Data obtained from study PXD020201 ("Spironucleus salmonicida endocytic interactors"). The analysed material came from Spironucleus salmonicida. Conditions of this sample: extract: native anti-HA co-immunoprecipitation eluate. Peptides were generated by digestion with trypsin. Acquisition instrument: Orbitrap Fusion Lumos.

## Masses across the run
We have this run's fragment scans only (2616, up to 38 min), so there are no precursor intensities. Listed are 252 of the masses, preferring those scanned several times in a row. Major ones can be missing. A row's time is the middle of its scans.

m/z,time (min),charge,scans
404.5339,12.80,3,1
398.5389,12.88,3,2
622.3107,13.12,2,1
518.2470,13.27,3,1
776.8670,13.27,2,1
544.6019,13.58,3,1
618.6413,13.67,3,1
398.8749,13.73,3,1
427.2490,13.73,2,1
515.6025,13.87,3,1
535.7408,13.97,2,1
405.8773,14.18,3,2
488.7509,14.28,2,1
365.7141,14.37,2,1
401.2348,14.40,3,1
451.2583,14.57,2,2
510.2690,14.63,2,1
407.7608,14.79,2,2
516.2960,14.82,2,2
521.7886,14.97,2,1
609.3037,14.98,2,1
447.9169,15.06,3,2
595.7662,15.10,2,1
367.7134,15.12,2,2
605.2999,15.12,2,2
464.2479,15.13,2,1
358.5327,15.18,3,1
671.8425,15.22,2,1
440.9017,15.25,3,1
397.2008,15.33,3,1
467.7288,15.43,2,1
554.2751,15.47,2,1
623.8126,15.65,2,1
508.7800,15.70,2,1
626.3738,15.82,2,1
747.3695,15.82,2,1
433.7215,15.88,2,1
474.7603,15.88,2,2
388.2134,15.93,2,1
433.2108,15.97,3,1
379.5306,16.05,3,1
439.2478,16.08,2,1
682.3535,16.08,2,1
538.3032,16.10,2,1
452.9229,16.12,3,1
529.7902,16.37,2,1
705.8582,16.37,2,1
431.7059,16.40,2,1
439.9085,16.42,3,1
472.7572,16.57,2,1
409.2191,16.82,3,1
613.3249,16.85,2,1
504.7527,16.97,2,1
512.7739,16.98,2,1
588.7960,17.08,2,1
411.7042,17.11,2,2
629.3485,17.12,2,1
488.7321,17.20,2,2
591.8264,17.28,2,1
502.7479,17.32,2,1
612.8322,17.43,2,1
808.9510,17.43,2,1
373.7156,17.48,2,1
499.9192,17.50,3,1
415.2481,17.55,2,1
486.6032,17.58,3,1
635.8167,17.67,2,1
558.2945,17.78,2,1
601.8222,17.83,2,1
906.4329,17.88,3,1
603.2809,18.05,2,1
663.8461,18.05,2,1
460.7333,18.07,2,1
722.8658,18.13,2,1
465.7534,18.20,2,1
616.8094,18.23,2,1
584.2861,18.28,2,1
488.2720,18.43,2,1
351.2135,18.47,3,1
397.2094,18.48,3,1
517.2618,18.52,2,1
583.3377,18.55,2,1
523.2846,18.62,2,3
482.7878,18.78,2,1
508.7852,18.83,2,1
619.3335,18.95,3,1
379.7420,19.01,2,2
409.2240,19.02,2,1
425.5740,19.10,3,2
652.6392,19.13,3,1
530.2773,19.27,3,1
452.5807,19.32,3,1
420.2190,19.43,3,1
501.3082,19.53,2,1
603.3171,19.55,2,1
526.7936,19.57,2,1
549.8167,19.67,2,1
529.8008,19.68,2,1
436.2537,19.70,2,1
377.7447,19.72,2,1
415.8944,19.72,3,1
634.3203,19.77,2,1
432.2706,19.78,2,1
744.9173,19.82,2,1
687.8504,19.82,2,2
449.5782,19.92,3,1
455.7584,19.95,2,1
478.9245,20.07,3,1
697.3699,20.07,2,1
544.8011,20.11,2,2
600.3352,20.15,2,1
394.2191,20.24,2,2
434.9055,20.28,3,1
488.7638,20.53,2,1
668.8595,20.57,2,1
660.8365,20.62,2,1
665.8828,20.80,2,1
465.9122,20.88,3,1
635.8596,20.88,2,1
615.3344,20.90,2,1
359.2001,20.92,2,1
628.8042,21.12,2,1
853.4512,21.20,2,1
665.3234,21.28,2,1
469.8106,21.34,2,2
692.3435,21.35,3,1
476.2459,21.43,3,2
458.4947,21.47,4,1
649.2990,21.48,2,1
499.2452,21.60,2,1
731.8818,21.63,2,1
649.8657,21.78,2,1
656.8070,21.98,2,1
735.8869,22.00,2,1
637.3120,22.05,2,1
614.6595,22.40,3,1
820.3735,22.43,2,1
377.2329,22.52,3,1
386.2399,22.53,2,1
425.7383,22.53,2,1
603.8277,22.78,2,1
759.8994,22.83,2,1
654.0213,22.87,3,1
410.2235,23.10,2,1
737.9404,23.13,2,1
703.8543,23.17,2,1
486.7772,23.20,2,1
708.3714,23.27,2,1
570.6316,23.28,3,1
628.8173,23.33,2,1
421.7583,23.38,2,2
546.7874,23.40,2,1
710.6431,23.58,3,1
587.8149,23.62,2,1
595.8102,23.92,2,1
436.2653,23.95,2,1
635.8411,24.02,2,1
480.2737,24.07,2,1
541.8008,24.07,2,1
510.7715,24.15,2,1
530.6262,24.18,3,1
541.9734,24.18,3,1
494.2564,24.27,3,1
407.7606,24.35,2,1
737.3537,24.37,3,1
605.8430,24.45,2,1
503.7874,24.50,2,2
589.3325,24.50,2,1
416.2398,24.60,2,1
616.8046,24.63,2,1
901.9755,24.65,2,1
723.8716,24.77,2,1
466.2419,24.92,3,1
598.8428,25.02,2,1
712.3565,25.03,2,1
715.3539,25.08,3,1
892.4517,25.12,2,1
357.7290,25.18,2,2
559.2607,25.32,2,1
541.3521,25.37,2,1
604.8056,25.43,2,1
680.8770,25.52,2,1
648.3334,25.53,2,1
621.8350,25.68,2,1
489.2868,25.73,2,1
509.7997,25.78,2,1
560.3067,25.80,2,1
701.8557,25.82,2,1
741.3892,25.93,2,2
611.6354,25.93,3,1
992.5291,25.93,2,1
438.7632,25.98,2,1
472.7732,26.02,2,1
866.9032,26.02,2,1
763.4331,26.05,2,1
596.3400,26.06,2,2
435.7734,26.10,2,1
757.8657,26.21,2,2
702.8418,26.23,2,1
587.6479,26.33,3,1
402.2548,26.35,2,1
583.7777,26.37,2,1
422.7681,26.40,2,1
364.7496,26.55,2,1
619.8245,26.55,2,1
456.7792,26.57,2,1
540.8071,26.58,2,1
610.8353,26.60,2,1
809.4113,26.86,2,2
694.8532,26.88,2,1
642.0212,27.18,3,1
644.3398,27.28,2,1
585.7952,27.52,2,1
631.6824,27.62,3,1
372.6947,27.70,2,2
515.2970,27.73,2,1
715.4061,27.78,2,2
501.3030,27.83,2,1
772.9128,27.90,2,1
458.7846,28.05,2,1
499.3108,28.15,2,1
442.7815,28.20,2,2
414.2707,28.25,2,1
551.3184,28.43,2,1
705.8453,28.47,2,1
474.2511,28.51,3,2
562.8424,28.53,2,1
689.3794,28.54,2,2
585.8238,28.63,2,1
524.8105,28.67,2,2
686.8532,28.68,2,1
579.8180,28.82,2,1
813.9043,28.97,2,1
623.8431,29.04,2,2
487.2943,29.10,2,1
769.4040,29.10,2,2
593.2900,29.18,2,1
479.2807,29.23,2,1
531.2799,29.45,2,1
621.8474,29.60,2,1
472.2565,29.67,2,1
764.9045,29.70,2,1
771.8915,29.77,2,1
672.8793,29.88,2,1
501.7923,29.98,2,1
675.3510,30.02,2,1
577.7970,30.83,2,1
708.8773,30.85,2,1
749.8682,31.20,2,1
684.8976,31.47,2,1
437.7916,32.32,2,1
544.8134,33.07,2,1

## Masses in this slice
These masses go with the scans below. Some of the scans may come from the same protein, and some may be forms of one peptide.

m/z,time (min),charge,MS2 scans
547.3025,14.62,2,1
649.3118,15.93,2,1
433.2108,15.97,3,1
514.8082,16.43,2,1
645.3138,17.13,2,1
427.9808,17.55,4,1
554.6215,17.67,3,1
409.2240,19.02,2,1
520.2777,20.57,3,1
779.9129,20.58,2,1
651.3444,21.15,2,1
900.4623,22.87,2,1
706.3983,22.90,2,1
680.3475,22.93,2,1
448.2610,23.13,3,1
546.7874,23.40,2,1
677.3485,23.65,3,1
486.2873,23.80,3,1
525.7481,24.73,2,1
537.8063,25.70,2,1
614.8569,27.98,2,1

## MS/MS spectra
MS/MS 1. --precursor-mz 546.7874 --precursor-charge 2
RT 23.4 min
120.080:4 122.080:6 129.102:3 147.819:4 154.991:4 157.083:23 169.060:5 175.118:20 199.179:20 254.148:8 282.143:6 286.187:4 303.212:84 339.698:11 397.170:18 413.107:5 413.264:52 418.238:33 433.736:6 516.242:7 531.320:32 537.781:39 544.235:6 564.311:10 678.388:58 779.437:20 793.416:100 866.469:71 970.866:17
Identified fragments: y1 +R = 175.12 | y2 +K = 303.21 | y3 +D = 418.24 | y4 +I = 531.32 | y5 +F = 678.39 | y5(2+) = 339.70 | y6 +D = 793.42 | y2-NH3 = 286.19 | b2-H2O = 169.06 | b3-H2O = 282.14 | b4-H2O = 397.17 | b5-H2O = 544.24 | precursor-H2O(2+) = 537.78 | immonium F = 120.08
Best hit: EGIDFIDKR 99%
Protein: Outer dynein arm-docking complex subunit 4 (SS50377_12521, V6LS99)

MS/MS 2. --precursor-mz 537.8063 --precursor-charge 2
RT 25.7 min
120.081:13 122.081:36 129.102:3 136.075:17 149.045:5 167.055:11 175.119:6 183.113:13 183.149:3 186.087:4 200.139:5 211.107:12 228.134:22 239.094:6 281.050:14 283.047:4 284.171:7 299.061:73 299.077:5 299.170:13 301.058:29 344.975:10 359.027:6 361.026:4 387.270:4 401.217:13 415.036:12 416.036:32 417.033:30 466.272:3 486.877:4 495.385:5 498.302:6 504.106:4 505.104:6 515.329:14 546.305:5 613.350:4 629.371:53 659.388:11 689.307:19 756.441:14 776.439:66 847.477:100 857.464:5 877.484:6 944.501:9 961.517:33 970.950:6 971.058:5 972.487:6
Identified fragments: y1 +R = 175.12 | y3 +IV = 387.27 | y4 +Q = 515.33 | y5 +N = 629.37 | y6 +F = 776.44 | y7 +A = 847.48 | y8 +N = 961.52 | b2 +LN = 228.13 | b3 +A = 299.17 | y4-NH3 = 498.30 | y8-NH3 = 944.50 | b2-NH3 = 211.11 | a2 = 200.14 | int NA = 186.09 | immonium F = 120.08
Best hit: LNAFNQIVR 99%
Protein: Pyruvate-flavodoxin oxidoreductase 4 (SS50377_12070, K7R8N0)
Likely co-fragmented peptide: HSM[Oxidation]FIGYPIYVHK, charge 3, m/z 536.61; its peaks: y2 = 284.17 | y4 = 546.31 | y5 = 659.39 | b6 = 689.31 | y6 = 756.44

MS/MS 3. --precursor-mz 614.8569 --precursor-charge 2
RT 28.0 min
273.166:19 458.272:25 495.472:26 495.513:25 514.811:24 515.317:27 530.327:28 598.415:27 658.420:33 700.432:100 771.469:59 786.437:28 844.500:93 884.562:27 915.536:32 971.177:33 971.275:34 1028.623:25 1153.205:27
Identified fragments: y4 = 530.33 | y5 +K = 658.42 | y6 +W = 844.50 | y7 +A = 915.54 | y7(2+) = 458.27 | y8 +I = 1028.62 | y8(2+) = 514.81 | y8(2+) 13C = 515.32
Best hit: AEIAWKELIR 99%
Protein: Outer dynein arm-docking complex subunit 4 (SS50377_12521, V6LS99)

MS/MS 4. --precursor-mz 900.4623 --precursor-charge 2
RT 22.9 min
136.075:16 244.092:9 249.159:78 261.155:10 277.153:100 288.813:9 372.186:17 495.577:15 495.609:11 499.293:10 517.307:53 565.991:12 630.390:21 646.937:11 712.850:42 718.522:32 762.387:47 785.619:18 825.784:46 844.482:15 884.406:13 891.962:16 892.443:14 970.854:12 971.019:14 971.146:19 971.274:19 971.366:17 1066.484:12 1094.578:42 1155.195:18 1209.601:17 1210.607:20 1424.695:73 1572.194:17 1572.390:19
Identified fragments: y2 +NK = 261.16 | y4 +KQ = 517.31 | y5 +I = 630.39 | y7 +DV = 844.48 | y9 +SY = 1094.58 | y10 +D = 1209.60 | y12 +SQ = 1424.70 | y12(2+) = 712.85 | y13(2+) +V = 762.39 | b2 +YL = 277.15 | y3-NH3 = 372.19 | y4-H2O = 499.29 | a2 = 249.16 | int QD = 244.09 | immonium Y = 136.08 | y10 13C = 1210.61
Best hit: YLVSQDSYDVIKQNK 99%
Protein: Outer dynein arm-docking complex subunit 4 (SS50377_12521, V6LS99)

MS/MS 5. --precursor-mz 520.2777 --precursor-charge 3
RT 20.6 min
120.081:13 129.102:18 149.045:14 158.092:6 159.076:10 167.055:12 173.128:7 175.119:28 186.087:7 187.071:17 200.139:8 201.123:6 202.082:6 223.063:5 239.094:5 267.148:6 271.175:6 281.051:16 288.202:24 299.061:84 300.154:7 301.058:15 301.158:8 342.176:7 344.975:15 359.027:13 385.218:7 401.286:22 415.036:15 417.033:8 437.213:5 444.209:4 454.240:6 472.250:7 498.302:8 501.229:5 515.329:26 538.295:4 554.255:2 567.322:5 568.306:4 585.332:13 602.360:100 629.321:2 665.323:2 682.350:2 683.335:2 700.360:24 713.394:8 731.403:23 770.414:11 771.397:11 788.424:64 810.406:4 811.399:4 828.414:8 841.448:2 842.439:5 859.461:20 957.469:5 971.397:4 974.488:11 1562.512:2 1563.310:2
Identified fragments: y1 +R = 175.12 | y2 +I = 288.20 | y3 +L = 401.29 | y4 +N = 515.33 | y5 +S = 602.36 | y6 +E = 731.40 | y7 +G = 788.42 | y8 +A = 859.46 | y9 +D = 974.49 | b2 +AK = 200.14 | b4 +NA = 385.22 | b5 +S = 472.25 | b6 +L = 585.33 | b7 +D = 700.36 | b8 +A = 771.40 | b9 +G = 828.41 | b10 +E = 957.47 | y1-NH3 = 158.09 | y2-NH3 = 271.18 | y4-NH3 = 498.30 | y6-H2O = 713.39 | y7-H2O = 770.41 | y8-H2O = 841.45 | y8-NH3 = 842.44 | b5-H2O = 454.24 | b6-H2O = 567.32 | b6-NH3 = 568.31 | b7-H2O = 682.35 | b7-NH3 = 683.34 | b9-H2O = 810.41 | b9-NH3 = 811.40 | int AS = 159.08 | int SL-CO = 173.13 | int NA = 186.09 | int DA = 187.07 | int SL = 201.12 | int SN = 202.08 | int LDA = 300.15 | int ESNL = 444.21
Best hit: AKNASLDAGESNLIR 90% or KANASLDAGESNLIR 10%
Protein: Outer dynein arm-docking complex subunit 4 (SS50377_12521, V6LS99)

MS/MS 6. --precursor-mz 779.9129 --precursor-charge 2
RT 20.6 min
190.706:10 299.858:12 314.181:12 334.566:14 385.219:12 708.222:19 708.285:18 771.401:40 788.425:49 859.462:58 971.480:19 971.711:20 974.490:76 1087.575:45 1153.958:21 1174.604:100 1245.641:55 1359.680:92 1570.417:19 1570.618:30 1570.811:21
The same neutral mass as scan 5, at another charge and at about the same time. Recurring here: scan 5's b4, b8, y7, y8 and y9.
Identified fragments: y7 = 788.43 | y8 +A = 859.46 | y9 +D = 974.49 | y10 +L = 1087.58 | y11 +S = 1174.60 | y12 +A = 1245.64 | y13 +N = 1359.68 | b3 +AKN = 314.18 | b4 +A = 385.22 | b8 = 771.40
Best hit: AKNASLDAGESNLIR 99%
Protein: Outer dynein arm-docking complex subunit 4 (SS50377_12521, V6LS99)

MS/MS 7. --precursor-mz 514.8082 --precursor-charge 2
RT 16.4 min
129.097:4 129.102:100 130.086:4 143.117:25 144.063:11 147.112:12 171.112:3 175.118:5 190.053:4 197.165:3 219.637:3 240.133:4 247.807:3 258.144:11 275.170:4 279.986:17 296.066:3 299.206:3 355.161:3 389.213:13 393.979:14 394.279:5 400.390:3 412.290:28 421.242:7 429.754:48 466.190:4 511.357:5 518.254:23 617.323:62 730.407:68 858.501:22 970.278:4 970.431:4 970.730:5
Identified fragments: y1 +K = 147.11 | y2 +Q = 275.17 | y3 +N = 389.21 | y4 +E = 518.25 | y5 +V = 617.32 | y6 +I = 730.41 | y7 +K = 858.50 | y7(2+) = 429.75 | b2 +GI = 171.11 | b3 +K = 299.21 | b4 +I = 412.29 | b5 +V = 511.36 | y1-H2O = 129.10 | y1-NH3 = 130.09 | y2-NH3 = 258.14 | y7-NH3(2+) = 421.24 | b4-H2O = 394.28 | a2 = 143.12
Best hit: GIKIVENQK 99%
Protein: Outer dynein arm-docking complex subunit 4 (SS50377_12521, V6LS99)

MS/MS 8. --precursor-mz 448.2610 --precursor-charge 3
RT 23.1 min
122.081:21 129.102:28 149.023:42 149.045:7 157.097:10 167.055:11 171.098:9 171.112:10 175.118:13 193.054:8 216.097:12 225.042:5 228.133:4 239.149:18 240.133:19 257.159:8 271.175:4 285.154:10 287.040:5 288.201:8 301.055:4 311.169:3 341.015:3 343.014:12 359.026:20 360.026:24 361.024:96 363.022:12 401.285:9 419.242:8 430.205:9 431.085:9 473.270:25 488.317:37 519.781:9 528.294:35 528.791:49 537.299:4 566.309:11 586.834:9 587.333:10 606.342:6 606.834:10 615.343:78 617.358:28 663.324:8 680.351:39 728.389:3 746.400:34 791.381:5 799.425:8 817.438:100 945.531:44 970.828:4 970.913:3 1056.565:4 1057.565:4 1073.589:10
Identified fragments: y1 +R = 175.12 | y2 +L = 288.20 | y3 +I = 401.29 | y4 +S = 488.32 | y5 +E = 617.36 | y6 +E = 746.40 | y7 +A = 817.44 | y8 +K = 945.53 | y8(2+) = 473.27 | y9 +Q = 1073.59 | y9(2+) = 537.30 | y10(2+) +V = 586.83 | y11(2+) +G = 615.34 | b2 +LG = 171.11 | y2-NH3 = 271.18 | y6-H2O = 728.39 | y7-H2O = 799.43 | y9-NH3 = 1056.57 | y9-NH3(2+) = 528.79 | y11-H2O(2+) = 606.34 | y11-NH3(2+) = 606.83 | int GV-CO = 129.10 | int GV = 157.10 | int VQ = 228.13 | int QK = 257.16 | int GVQ = 285.15 | y10(2+) 13C = 587.33 | y9-NH3 13C = 1057.57
Best hit: LGVQKAEESILR 99%
Protein: Outer dynein arm-docking complex subunit 4 (SS50377_12521, V6LS99)

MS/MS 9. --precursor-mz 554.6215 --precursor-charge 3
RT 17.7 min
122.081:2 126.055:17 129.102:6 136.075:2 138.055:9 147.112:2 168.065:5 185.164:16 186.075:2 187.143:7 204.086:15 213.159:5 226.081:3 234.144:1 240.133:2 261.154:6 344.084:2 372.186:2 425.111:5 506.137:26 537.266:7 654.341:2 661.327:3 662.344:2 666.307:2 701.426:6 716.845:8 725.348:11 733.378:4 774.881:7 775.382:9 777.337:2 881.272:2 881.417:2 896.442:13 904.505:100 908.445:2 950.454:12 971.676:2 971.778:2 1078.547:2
Identified fragments: y1 +K = 147.11 | y2 +N = 261.15 | y4 +FE = 537.27 | y5 +E = 666.31 | y8 +GVQ = 950.45 | y9 +K = 1078.55 | y12(2+) +ENQ = 725.35 | y13(2+) +V = 774.88 | b2 +IV = 213.16 | y1-H2O = 129.10 | y3-H2O = 372.19 | y6-NH3 = 777.34 | a2 = 185.16 | y13(2+) 13C = 775.38
Best hit: IVENQKGVQEFENK 99%
Protein: Outer dynein arm-docking complex subunit 4 (SS50377_12521, V6LS99)

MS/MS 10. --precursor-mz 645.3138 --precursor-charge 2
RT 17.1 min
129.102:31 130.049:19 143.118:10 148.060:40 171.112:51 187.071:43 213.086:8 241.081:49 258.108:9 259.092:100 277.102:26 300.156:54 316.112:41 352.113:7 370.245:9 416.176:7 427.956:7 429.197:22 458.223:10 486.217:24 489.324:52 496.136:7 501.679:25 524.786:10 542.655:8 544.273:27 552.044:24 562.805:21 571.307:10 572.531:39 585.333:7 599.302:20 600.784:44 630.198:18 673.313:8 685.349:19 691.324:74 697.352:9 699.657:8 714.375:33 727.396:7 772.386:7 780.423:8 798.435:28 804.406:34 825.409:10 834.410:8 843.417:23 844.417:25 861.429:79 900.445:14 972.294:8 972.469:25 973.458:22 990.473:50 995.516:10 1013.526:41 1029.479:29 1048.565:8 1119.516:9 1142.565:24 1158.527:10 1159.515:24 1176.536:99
Identified fragments: y1 +E = 148.06 | y2 +E = 277.10 | y6 = 691.32 | y7 +L = 804.41 | y8 +G = 861.43 | y9 +E = 990.47 | y10 +E = 1119.52 | y11 +G = 1176.54 | b2 +IG = 171.11 | b3 +E = 300.16 | b4 +E = 429.20 | b5 +G = 486.22 | b6 +L = 599.30 | b7 +K = 727.40 | b8 +A = 798.44 | b10 +SQ = 1013.53 | b11 +E = 1142.57 | y1-H2O = 130.05 | y2-H2O = 259.09 | y6-H2O = 673.31 | y8-H2O = 843.42 | y9-H2O = 972.47 | y11-H2O = 1158.53 | y11-NH3 = 1159.52 | b8-H2O = 780.42 | b10-H2O = 995.52 | a2 = 143.12 | a5 = 458.22 | a6 = 571.31 | int GE = 187.07 | int QE = 258.11 | int GEE = 316.11 | int GLKA = 370.25 | int ASQE = 416.18
Best hit: IGEEGLKASQEE 99%
Protein: Outer dynein arm-docking complex subunit 4 (SS50377_12521, V6LS99)

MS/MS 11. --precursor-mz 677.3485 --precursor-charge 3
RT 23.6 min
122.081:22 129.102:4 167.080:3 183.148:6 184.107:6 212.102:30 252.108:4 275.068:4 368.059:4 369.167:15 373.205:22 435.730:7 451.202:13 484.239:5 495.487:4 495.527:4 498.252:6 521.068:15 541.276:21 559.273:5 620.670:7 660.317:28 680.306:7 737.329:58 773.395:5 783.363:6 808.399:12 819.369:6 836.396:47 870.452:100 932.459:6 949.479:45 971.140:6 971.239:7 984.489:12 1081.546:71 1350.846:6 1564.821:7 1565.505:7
Identified fragments: y3 +PEK = 373.21 | y5 +GE = 559.27 | y6 +T = 660.32 | y7 +I = 773.40 | y8 +P = 870.45 | y8(2+) = 435.73 | y9 +N = 984.49 | y10 +P = 1081.55 | y10(2+) = 541.28 | b2 +HN = 252.11 | b4 +AQ = 451.20 | b6 +TQ = 680.31 | b7 +G = 737.33 | b7(2+) = 369.17 | b8 +V = 836.40 | b9 +L = 949.48 | y1-H2O = 129.10 | y4-H2O = 484.24 | b8-NH3 = 819.37 | b9-NH3 = 932.46 | a8 = 808.40 | int PN-CO = 184.11 | int PN = 212.10 | int PITGE = 498.25
Best hit: HNAQTQGVLPNPITGEPEK 99%
Protein: Outer dynein arm-docking complex subunit 4 (SS50377_12521, V6LS99)

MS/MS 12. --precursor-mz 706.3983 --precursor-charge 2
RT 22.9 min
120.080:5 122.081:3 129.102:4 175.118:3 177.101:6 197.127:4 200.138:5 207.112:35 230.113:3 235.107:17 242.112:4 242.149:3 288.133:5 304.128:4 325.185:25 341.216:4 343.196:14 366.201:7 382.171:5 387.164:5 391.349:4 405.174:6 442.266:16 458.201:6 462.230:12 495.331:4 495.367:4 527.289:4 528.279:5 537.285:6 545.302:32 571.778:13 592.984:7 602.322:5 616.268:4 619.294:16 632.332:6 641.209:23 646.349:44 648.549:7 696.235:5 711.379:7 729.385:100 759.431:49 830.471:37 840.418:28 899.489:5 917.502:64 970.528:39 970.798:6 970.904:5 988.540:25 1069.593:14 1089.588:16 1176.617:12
Identified fragments: y5 = 462.23 | y7 +GL = 632.33 | y8 +P = 729.39 | y10 +LQ = 970.53 | y11 +V = 1069.59 | b3 +LTQ = 343.20 | b4 +V = 442.27 | y1-H2O = 129.10 | y8-H2O = 711.38 | y9-NH3 = 840.42 | b2-H2O = 197.13 | b3-H2O = 325.19 | int QVL = 341.22
Best hit: LTQVLQPGLGGNSK 90%
Protein: Kinesin (SS50377_17715, V6LPN3)

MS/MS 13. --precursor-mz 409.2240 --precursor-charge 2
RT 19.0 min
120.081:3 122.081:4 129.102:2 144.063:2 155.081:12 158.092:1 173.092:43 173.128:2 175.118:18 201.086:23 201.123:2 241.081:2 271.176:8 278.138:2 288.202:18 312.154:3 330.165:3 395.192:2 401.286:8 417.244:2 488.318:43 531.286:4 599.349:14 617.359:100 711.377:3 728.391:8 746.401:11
Compared with scan 8, this peptide measures about 525.33 Da lighter. Shared peaks include scan 8's y1, y2, y3, y4, y5 and y6.
Identified fragments: y1 +R = 175.12 | y2 +L = 288.20 | y3 +I = 401.29 | y4 +S = 488.32 | y5 +E = 617.36 | y6 +E = 746.40 | b2 +AE = 201.09 | y1-NH3 = 158.09 | y2-NH3 = 271.18 | y5-H2O = 599.35 | y6-H2O = 728.39 | a2 = 173.09 | int SI-CO = 173.13 | int SI = 201.12 | int ESI-H2O = 312.15 | int ESI = 330.17
Best hit: AEESILR 99%
Protein: Outer dynein arm-docking complex subunit 4 (SS50377_12521, V6LS99)

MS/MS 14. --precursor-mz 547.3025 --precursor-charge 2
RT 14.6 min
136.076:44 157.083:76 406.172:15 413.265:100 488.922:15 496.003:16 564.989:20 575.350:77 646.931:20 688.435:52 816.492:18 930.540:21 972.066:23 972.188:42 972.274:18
Identified fragments: y5 = 575.35 | y6 +L = 688.44 | y7 +Q = 816.49 | y8 +N = 930.54 | b3 +YNQ = 406.17 | immonium Y = 136.08
Best hit: YNQLSVNKK 99%
Protein: Pyruvate-flavodoxin oxidoreductase 4 (SS50377_12070, K7R8N0)

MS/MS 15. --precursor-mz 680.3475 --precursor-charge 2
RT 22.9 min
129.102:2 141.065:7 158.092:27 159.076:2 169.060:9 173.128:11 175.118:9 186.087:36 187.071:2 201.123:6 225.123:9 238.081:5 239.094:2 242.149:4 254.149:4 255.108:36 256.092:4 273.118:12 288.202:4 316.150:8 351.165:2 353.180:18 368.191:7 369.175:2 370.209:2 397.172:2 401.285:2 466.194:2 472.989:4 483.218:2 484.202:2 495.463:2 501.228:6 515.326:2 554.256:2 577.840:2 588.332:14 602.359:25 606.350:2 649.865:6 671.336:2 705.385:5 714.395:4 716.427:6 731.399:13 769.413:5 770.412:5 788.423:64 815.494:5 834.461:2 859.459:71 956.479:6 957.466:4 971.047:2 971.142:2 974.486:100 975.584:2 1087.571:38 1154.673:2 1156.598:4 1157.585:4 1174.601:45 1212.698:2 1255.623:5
Compared with scan 6, this peptide measures about 199.13 Da lighter. The peaks in common include scan 6's y7, y8, y9, y10 and y11. Moved by the same mass: scan 6's b4 to 186.09 (b2 here).
Identified fragments: y1 +R = 175.12 | y2 +I = 288.20 | y3 +L = 401.29 | y4 +N = 515.33 | y5 +S = 602.36 | y6 +E = 731.40 | y7 +G = 788.42 | y8 +A = 859.46 | y9 +D = 974.49 | y10 +L = 1087.57 | y11 +S = 1174.60 | b2 +NA = 186.09 | b3 +S = 273.12 | b5 +LD = 501.23 | y7-H2O = 770.41 | y9-H2O = 956.48 | y9-NH3 = 957.47 | y11-H2O = 1156.60 | y11-NH3 = 1157.59 | b2-NH3 = 169.06 | b3-H2O = 255.11 | b3-NH3 = 256.09 | b4-H2O = 368.19 | b4-NH3 = 369.18 | b5-H2O = 483.22 | b5-NH3 = 484.20 | b6-H2O = 554.26 | a2 = 158.09 | precursor-H2O(2+) = 671.34 | int AS-H2O = 141.07 | int AS = 159.08 | int SL-CO = 173.13 | int DA = 187.07 | int SL = 201.12 | int SLD = 316.15
Best hit: NASLDAGESNLIR 99%
Protein: Outer dynein arm-docking complex subunit 4 (SS50377_12521, V6LS99)

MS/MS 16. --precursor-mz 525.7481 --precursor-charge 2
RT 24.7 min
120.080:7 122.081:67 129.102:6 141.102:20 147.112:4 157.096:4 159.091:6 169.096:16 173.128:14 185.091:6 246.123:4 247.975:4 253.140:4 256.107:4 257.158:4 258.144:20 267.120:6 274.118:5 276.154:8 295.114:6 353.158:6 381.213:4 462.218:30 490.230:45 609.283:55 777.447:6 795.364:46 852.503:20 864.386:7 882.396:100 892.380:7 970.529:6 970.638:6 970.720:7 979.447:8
Identified fragments: y1 +K = 147.11 | y2 +E = 276.15 | y4 +GE = 462.22 | y5 +F = 609.28 | y6 +W = 795.36 | y7 +S = 882.40 | y8 +P = 979.45 | y8(2+) = 490.23 | b2 +AP = 169.10 | y1-H2O = 129.10 | y2-H2O = 258.14 | y7-H2O = 864.39 | a2 = 141.10 | int PS-CO = 157.10 | int PS = 185.09 | int SW-CO = 246.12 | int SW-H2O = 256.11 | int SW = 274.12 | immonium F = 120.08 | immonium W = 159.09
Best hit: APSWFGEEK 99%
Protein: Outer dynein arm-docking complex subunit 4 (SS50377_12521, V6LS99)

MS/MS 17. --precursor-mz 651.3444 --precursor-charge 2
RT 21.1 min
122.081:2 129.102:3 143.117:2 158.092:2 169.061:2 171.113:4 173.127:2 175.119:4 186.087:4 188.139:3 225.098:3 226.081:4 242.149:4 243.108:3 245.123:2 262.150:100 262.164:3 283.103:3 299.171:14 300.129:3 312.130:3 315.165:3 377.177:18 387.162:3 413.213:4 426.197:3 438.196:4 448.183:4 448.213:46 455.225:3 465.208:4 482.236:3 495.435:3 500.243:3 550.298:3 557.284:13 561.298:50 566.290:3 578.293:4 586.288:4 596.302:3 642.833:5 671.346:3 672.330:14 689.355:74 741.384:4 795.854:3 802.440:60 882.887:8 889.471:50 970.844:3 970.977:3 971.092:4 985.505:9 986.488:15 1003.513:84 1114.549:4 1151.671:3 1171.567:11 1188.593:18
Identified fragments: y1 +R = 175.12 | y2 +S = 262.15 | y3 +D = 377.18 | y4 +A = 448.21 | y5 +I = 561.30 | y6 +Q = 689.36 | y7 +L = 802.44 | y8 +S = 889.47 | y9 +N = 1003.51 | y10(2+) +Q = 566.29 | y11 +G = 1188.59 | b2 +LG = 171.11 | b3 +Q = 299.17 | b4 +N = 413.21 | b5 +S = 500.24 | b7 +LQ = 741.38 | y1-NH3 = 158.09 | y2-NH3 = 245.12 | y6-H2O = 671.35 | y6-NH3 = 672.33 | y9-H2O = 985.51 | y9-NH3 = 986.49 | y10-NH3 = 1114.55 | y10-H2O(2+) = 557.28 | y11-NH3 = 1171.57 | y11-NH3(2+) = 586.29 | b5-H2O = 482.24 | b6-NH3 = 596.30 | a2 = 143.12 | precursor-NH3(2+) = 642.83 | int GQ = 186.09 | int LQ = 242.15 | int QN = 243.11 | int GQN = 300.13 | int NSL = 315.17 | int GQNS = 387.16
Best hit: LGQNSLQIADSR 99%
Protein: Uncharacterized protein (SS50377_15588, V6LUV1)

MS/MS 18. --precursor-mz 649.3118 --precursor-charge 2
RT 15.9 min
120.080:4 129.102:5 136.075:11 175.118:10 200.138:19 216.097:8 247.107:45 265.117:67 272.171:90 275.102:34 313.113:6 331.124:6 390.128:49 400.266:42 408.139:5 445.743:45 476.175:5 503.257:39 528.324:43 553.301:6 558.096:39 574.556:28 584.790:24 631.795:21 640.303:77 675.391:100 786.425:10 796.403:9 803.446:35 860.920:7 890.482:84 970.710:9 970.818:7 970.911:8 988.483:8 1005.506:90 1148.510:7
Identified fragments: y1 +R = 175.12 | y2 +P = 272.17 | y3 +K = 400.27 | y4 +Q = 528.32 | y5 +F = 675.39 | y6 +Q = 803.45 | y7 +S = 890.48 | y7(2+) = 445.74 | y8 +D = 1005.51 | y8(2+) = 503.26 | y9(2+) +Y = 584.79 | b3 +EYD = 408.14 | y6-NH3 = 786.43 | y8-NH3 = 988.48 | b2-H2O = 275.10 | b3-H2O = 390.13 | a2 = 265.12 | precursor-H2O(2+) = 640.30 | int SQ = 216.10 | int DSQ-H2O = 313.11 | int DSQ = 331.12 | immonium F = 120.08 | immonium Y = 136.08
Best hit: EYDSQFQKPR 99%
Protein: Outer dynein arm-docking complex subunit 4 (SS50377_12521, V6LS99)

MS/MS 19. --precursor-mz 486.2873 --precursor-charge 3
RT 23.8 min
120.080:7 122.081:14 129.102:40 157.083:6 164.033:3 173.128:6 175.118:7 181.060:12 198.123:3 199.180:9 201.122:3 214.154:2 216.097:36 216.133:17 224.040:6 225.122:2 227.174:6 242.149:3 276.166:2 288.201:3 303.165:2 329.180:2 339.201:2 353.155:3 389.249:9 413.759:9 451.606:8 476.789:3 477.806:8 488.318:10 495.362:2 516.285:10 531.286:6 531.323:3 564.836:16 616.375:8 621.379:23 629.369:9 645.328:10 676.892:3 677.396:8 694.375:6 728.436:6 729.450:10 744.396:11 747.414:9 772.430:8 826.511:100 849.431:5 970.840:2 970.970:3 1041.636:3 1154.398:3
Identified fragments: y1 +R = 175.12 | y2 +T = 276.17 | y3 +L = 389.25 | y4 +V = 488.32 | y5 +Q = 616.38 | y7 +PL = 826.51 | y7(2+) = 413.76 | y8(2+) +K = 477.81 | y9 +S = 1041.64 | y10(2+) +S = 564.84 | y11(2+) +L = 621.38 | b2 +SQ = 216.10 | b3 +L = 329.18 | y12-NH3(2+) = 676.89 | int LS-CO = 173.13 | int SK-H2O = 198.12 | int LS = 201.12 | int QL-CO = 214.15 | int SK = 216.13 | int QL = 242.15 | int SSK = 303.17 | int PLQ = 339.20
Best hit: SQLSSKPLQVLTR 99%
Protein: Uncharacterized protein (SS50377_15588, V6LUV1)

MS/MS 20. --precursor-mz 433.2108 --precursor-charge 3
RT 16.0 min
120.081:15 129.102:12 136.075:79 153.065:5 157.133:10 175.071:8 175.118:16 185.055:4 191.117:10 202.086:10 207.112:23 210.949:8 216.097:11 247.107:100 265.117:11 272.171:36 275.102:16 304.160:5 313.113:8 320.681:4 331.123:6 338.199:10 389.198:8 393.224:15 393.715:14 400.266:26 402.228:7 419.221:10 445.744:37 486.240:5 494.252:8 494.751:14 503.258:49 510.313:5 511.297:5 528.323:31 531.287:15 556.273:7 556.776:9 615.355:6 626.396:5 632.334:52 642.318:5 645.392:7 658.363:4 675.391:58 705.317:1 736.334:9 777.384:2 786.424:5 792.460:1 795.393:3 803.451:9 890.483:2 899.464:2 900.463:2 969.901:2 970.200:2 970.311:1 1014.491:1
Same neutral mass as scan 18, in a different charge state and at about the same time. Shared peaks include scan 18's y2, y3, y4, y5, y6, y7, y7(2+) and y8(2+).
Identified fragments: y1 +R = 175.12 | y2 +P = 272.17 | y3 +K = 400.27 | y4 +Q = 528.32 | y5 +F = 675.39 | y5(2+) = 338.20 | y6 +Q = 803.45 | y6(2+) = 402.23 | y7 +S = 890.48 | y7(2+) = 445.74 | y8(2+) +D = 503.26 | y4-H2O = 510.31 | y4-NH3 = 511.30 | y5-NH3 = 658.36 | y6-NH3 = 786.42 | y6-NH3(2+) = 393.72 | y8-H2O(2+) = 494.25 | b2-H2O = 275.10 | a2 = 265.12 | int SQ = 216.10 | int DSQ-H2O = 313.11 | int DSQ = 331.12 | immonium F = 120.08 | immonium Y = 136.08
Best hit: EYDSQFQKPR 99%
Protein: Outer dynein arm-docking complex subunit 4 (SS50377_12521, V6LS99)

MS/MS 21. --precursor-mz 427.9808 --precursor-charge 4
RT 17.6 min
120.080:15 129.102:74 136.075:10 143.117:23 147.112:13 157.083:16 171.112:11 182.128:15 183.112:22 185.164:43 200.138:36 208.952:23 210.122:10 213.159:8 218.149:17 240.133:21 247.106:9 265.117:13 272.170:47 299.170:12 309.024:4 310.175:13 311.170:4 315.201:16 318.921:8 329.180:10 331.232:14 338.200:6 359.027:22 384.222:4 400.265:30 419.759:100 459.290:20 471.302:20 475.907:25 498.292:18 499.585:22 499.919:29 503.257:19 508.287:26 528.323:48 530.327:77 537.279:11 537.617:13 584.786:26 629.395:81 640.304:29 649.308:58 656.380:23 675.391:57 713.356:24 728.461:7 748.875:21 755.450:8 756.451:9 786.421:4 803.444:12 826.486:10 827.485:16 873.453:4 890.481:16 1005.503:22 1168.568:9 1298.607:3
Against scan 20, this peptide measures about 411.28 Da heavier. Recurring here: scan 20's y2, y3, y4, y5, y5(2+), y6, y7 and y8(2+).
Identified fragments: y2 +PR = 272.17 | y3 +K = 400.27 | y4 +Q = 528.32 | y5 +F = 675.39 | y5(2+) = 338.20 | y6 +Q = 803.44 | y7 +S = 890.48 | y8 +D = 1005.50 | y8(2+) = 503.26 | y9 +Y = 1168.57 | y9(2+) = 584.79 | y10(2+) +E = 649.31 | y11(2+) +K = 713.36 | y11(3+) = 475.91 | y12(2+) +A = 748.88 | y12(3+) = 499.59 | y13(3+) +I = 537.28 | b2 +VI = 213.16 | y6-NH3 = 786.42 | y7-NH3 = 873.45 | y10-H2O(2+) = 640.30 | a2 = 185.16 | int AKE-H2O = 311.17 | int AKE = 329.18 | immonium F = 120.08 | immonium Y = 136.08 | y12(3+) 13C = 499.92 | y13(3+) 13C = 537.62
Best hit: VIAKEYDSQFQKPR 99%
Protein: Outer dynein arm-docking complex subunit 4 (SS50377_12521, V6LS99)
Likely co-fragmented peptide: GLNPAAVGQPARK, charge 3, m/z 426.91; its peaks: y1 = 147.11 | b2 = 171.11 | y4 = 471.30 | y6 = 656.38 | y7 = 755.45 | y8 = 826.49

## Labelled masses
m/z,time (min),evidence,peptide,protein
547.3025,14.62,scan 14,YNQLSVNKK,Pyruvate-flavodoxin oxidoreductase 4 (K7R8N0)
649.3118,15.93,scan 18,EYDSQFQKPR,Outer dynein arm-docking complex subunit 4 (V6LS99)
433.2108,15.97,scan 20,EYDSQFQKPR,Outer dynein arm-docking complex subunit 4 (V6LS99)
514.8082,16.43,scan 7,GIKIVENQK,Outer dynein arm-docking complex subunit 4 (V6LS99)
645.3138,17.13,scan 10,IGEEGLKASQEE,Outer dynein arm-docking complex subunit 4 (V6LS99)
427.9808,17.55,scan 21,VIAKEYDSQFQKPR,Outer dynein arm-docking complex subunit 4 (V6LS99)
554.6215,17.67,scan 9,IVENQKGVQEFENK,Outer dynein arm-docking complex subunit 4 (V6LS99)
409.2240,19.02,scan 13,AEESILR,Outer dynein arm-docking complex subunit 4 (V6LS99)
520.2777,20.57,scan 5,AKNASLDAGESNLIR,Outer dynein arm-docking complex subunit 4 (V6LS99)
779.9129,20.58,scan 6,AKNASLDAGESNLIR,Outer dynein arm-docking complex subunit 4 (V6LS99)
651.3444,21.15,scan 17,LGQNSLQIADSR,Uncharacterized protein (V6LUV1)
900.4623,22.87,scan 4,YLVSQDSYDVIKQNK,Outer dynein arm-docking complex subunit 4 (V6LS99)
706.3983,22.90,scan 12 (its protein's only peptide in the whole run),LTQVLQPGLGGNSK,Kinesin (V6LPN3) (rests on one peptide)
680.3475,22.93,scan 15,NASLDAGESNLIR,Outer dynein arm-docking complex subunit 4 (V6LS99)
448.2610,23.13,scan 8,LGVQKAEESILR,Outer dynein arm-docking complex subunit 4 (V6LS99)
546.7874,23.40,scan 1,EGIDFIDKR,Outer dynein arm-docking complex subunit 4 (V6LS99)
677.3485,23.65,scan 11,HNAQTQGVLPNPITGEPEK,Outer dynein arm-docking complex subunit 4 (V6LS99)
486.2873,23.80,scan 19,SQLSSKPLQVLTR,Uncharacterized protein (V6LUV1)
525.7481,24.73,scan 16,APSWFGEEK,Outer dynein arm-docking complex subunit 4 (V6LS99)
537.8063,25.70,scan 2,LNAFNQIVR,Pyruvate-flavodoxin oxidoreductase 4 (K7R8N0)
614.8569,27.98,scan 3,AEIAWKELIR,Outer dynein arm-docking complex subunit 4 (V6LS99)

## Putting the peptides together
- Scans 1, 3, 4, 5, 6, 7, 8, 9, 10, 11, 13, 15, 16, 18, 20 and 21: 14 peptides of Outer dynein arm-docking complex subunit 4 (SS50377_12521, V6LS99). These scans cover residues 113-124, 205-223, 306-314, 434-448, 483-497, 524-549, 563-586 and 599-610 of its 610 residues.
- Scans 2 and 14: 2 peptides of Pyruvate-flavodoxin oxidoreductase 4 (SS50377_12070, K7R8N0). These scans cover residues 45-53 and 1178-1186 of its 1186 residues.
- Scans 17 and 19: 2 peptides of Uncharacterized protein (SS50377_15588, V6LUV1). These scans cover residues 251-263 and 375-386 of its 654 residues.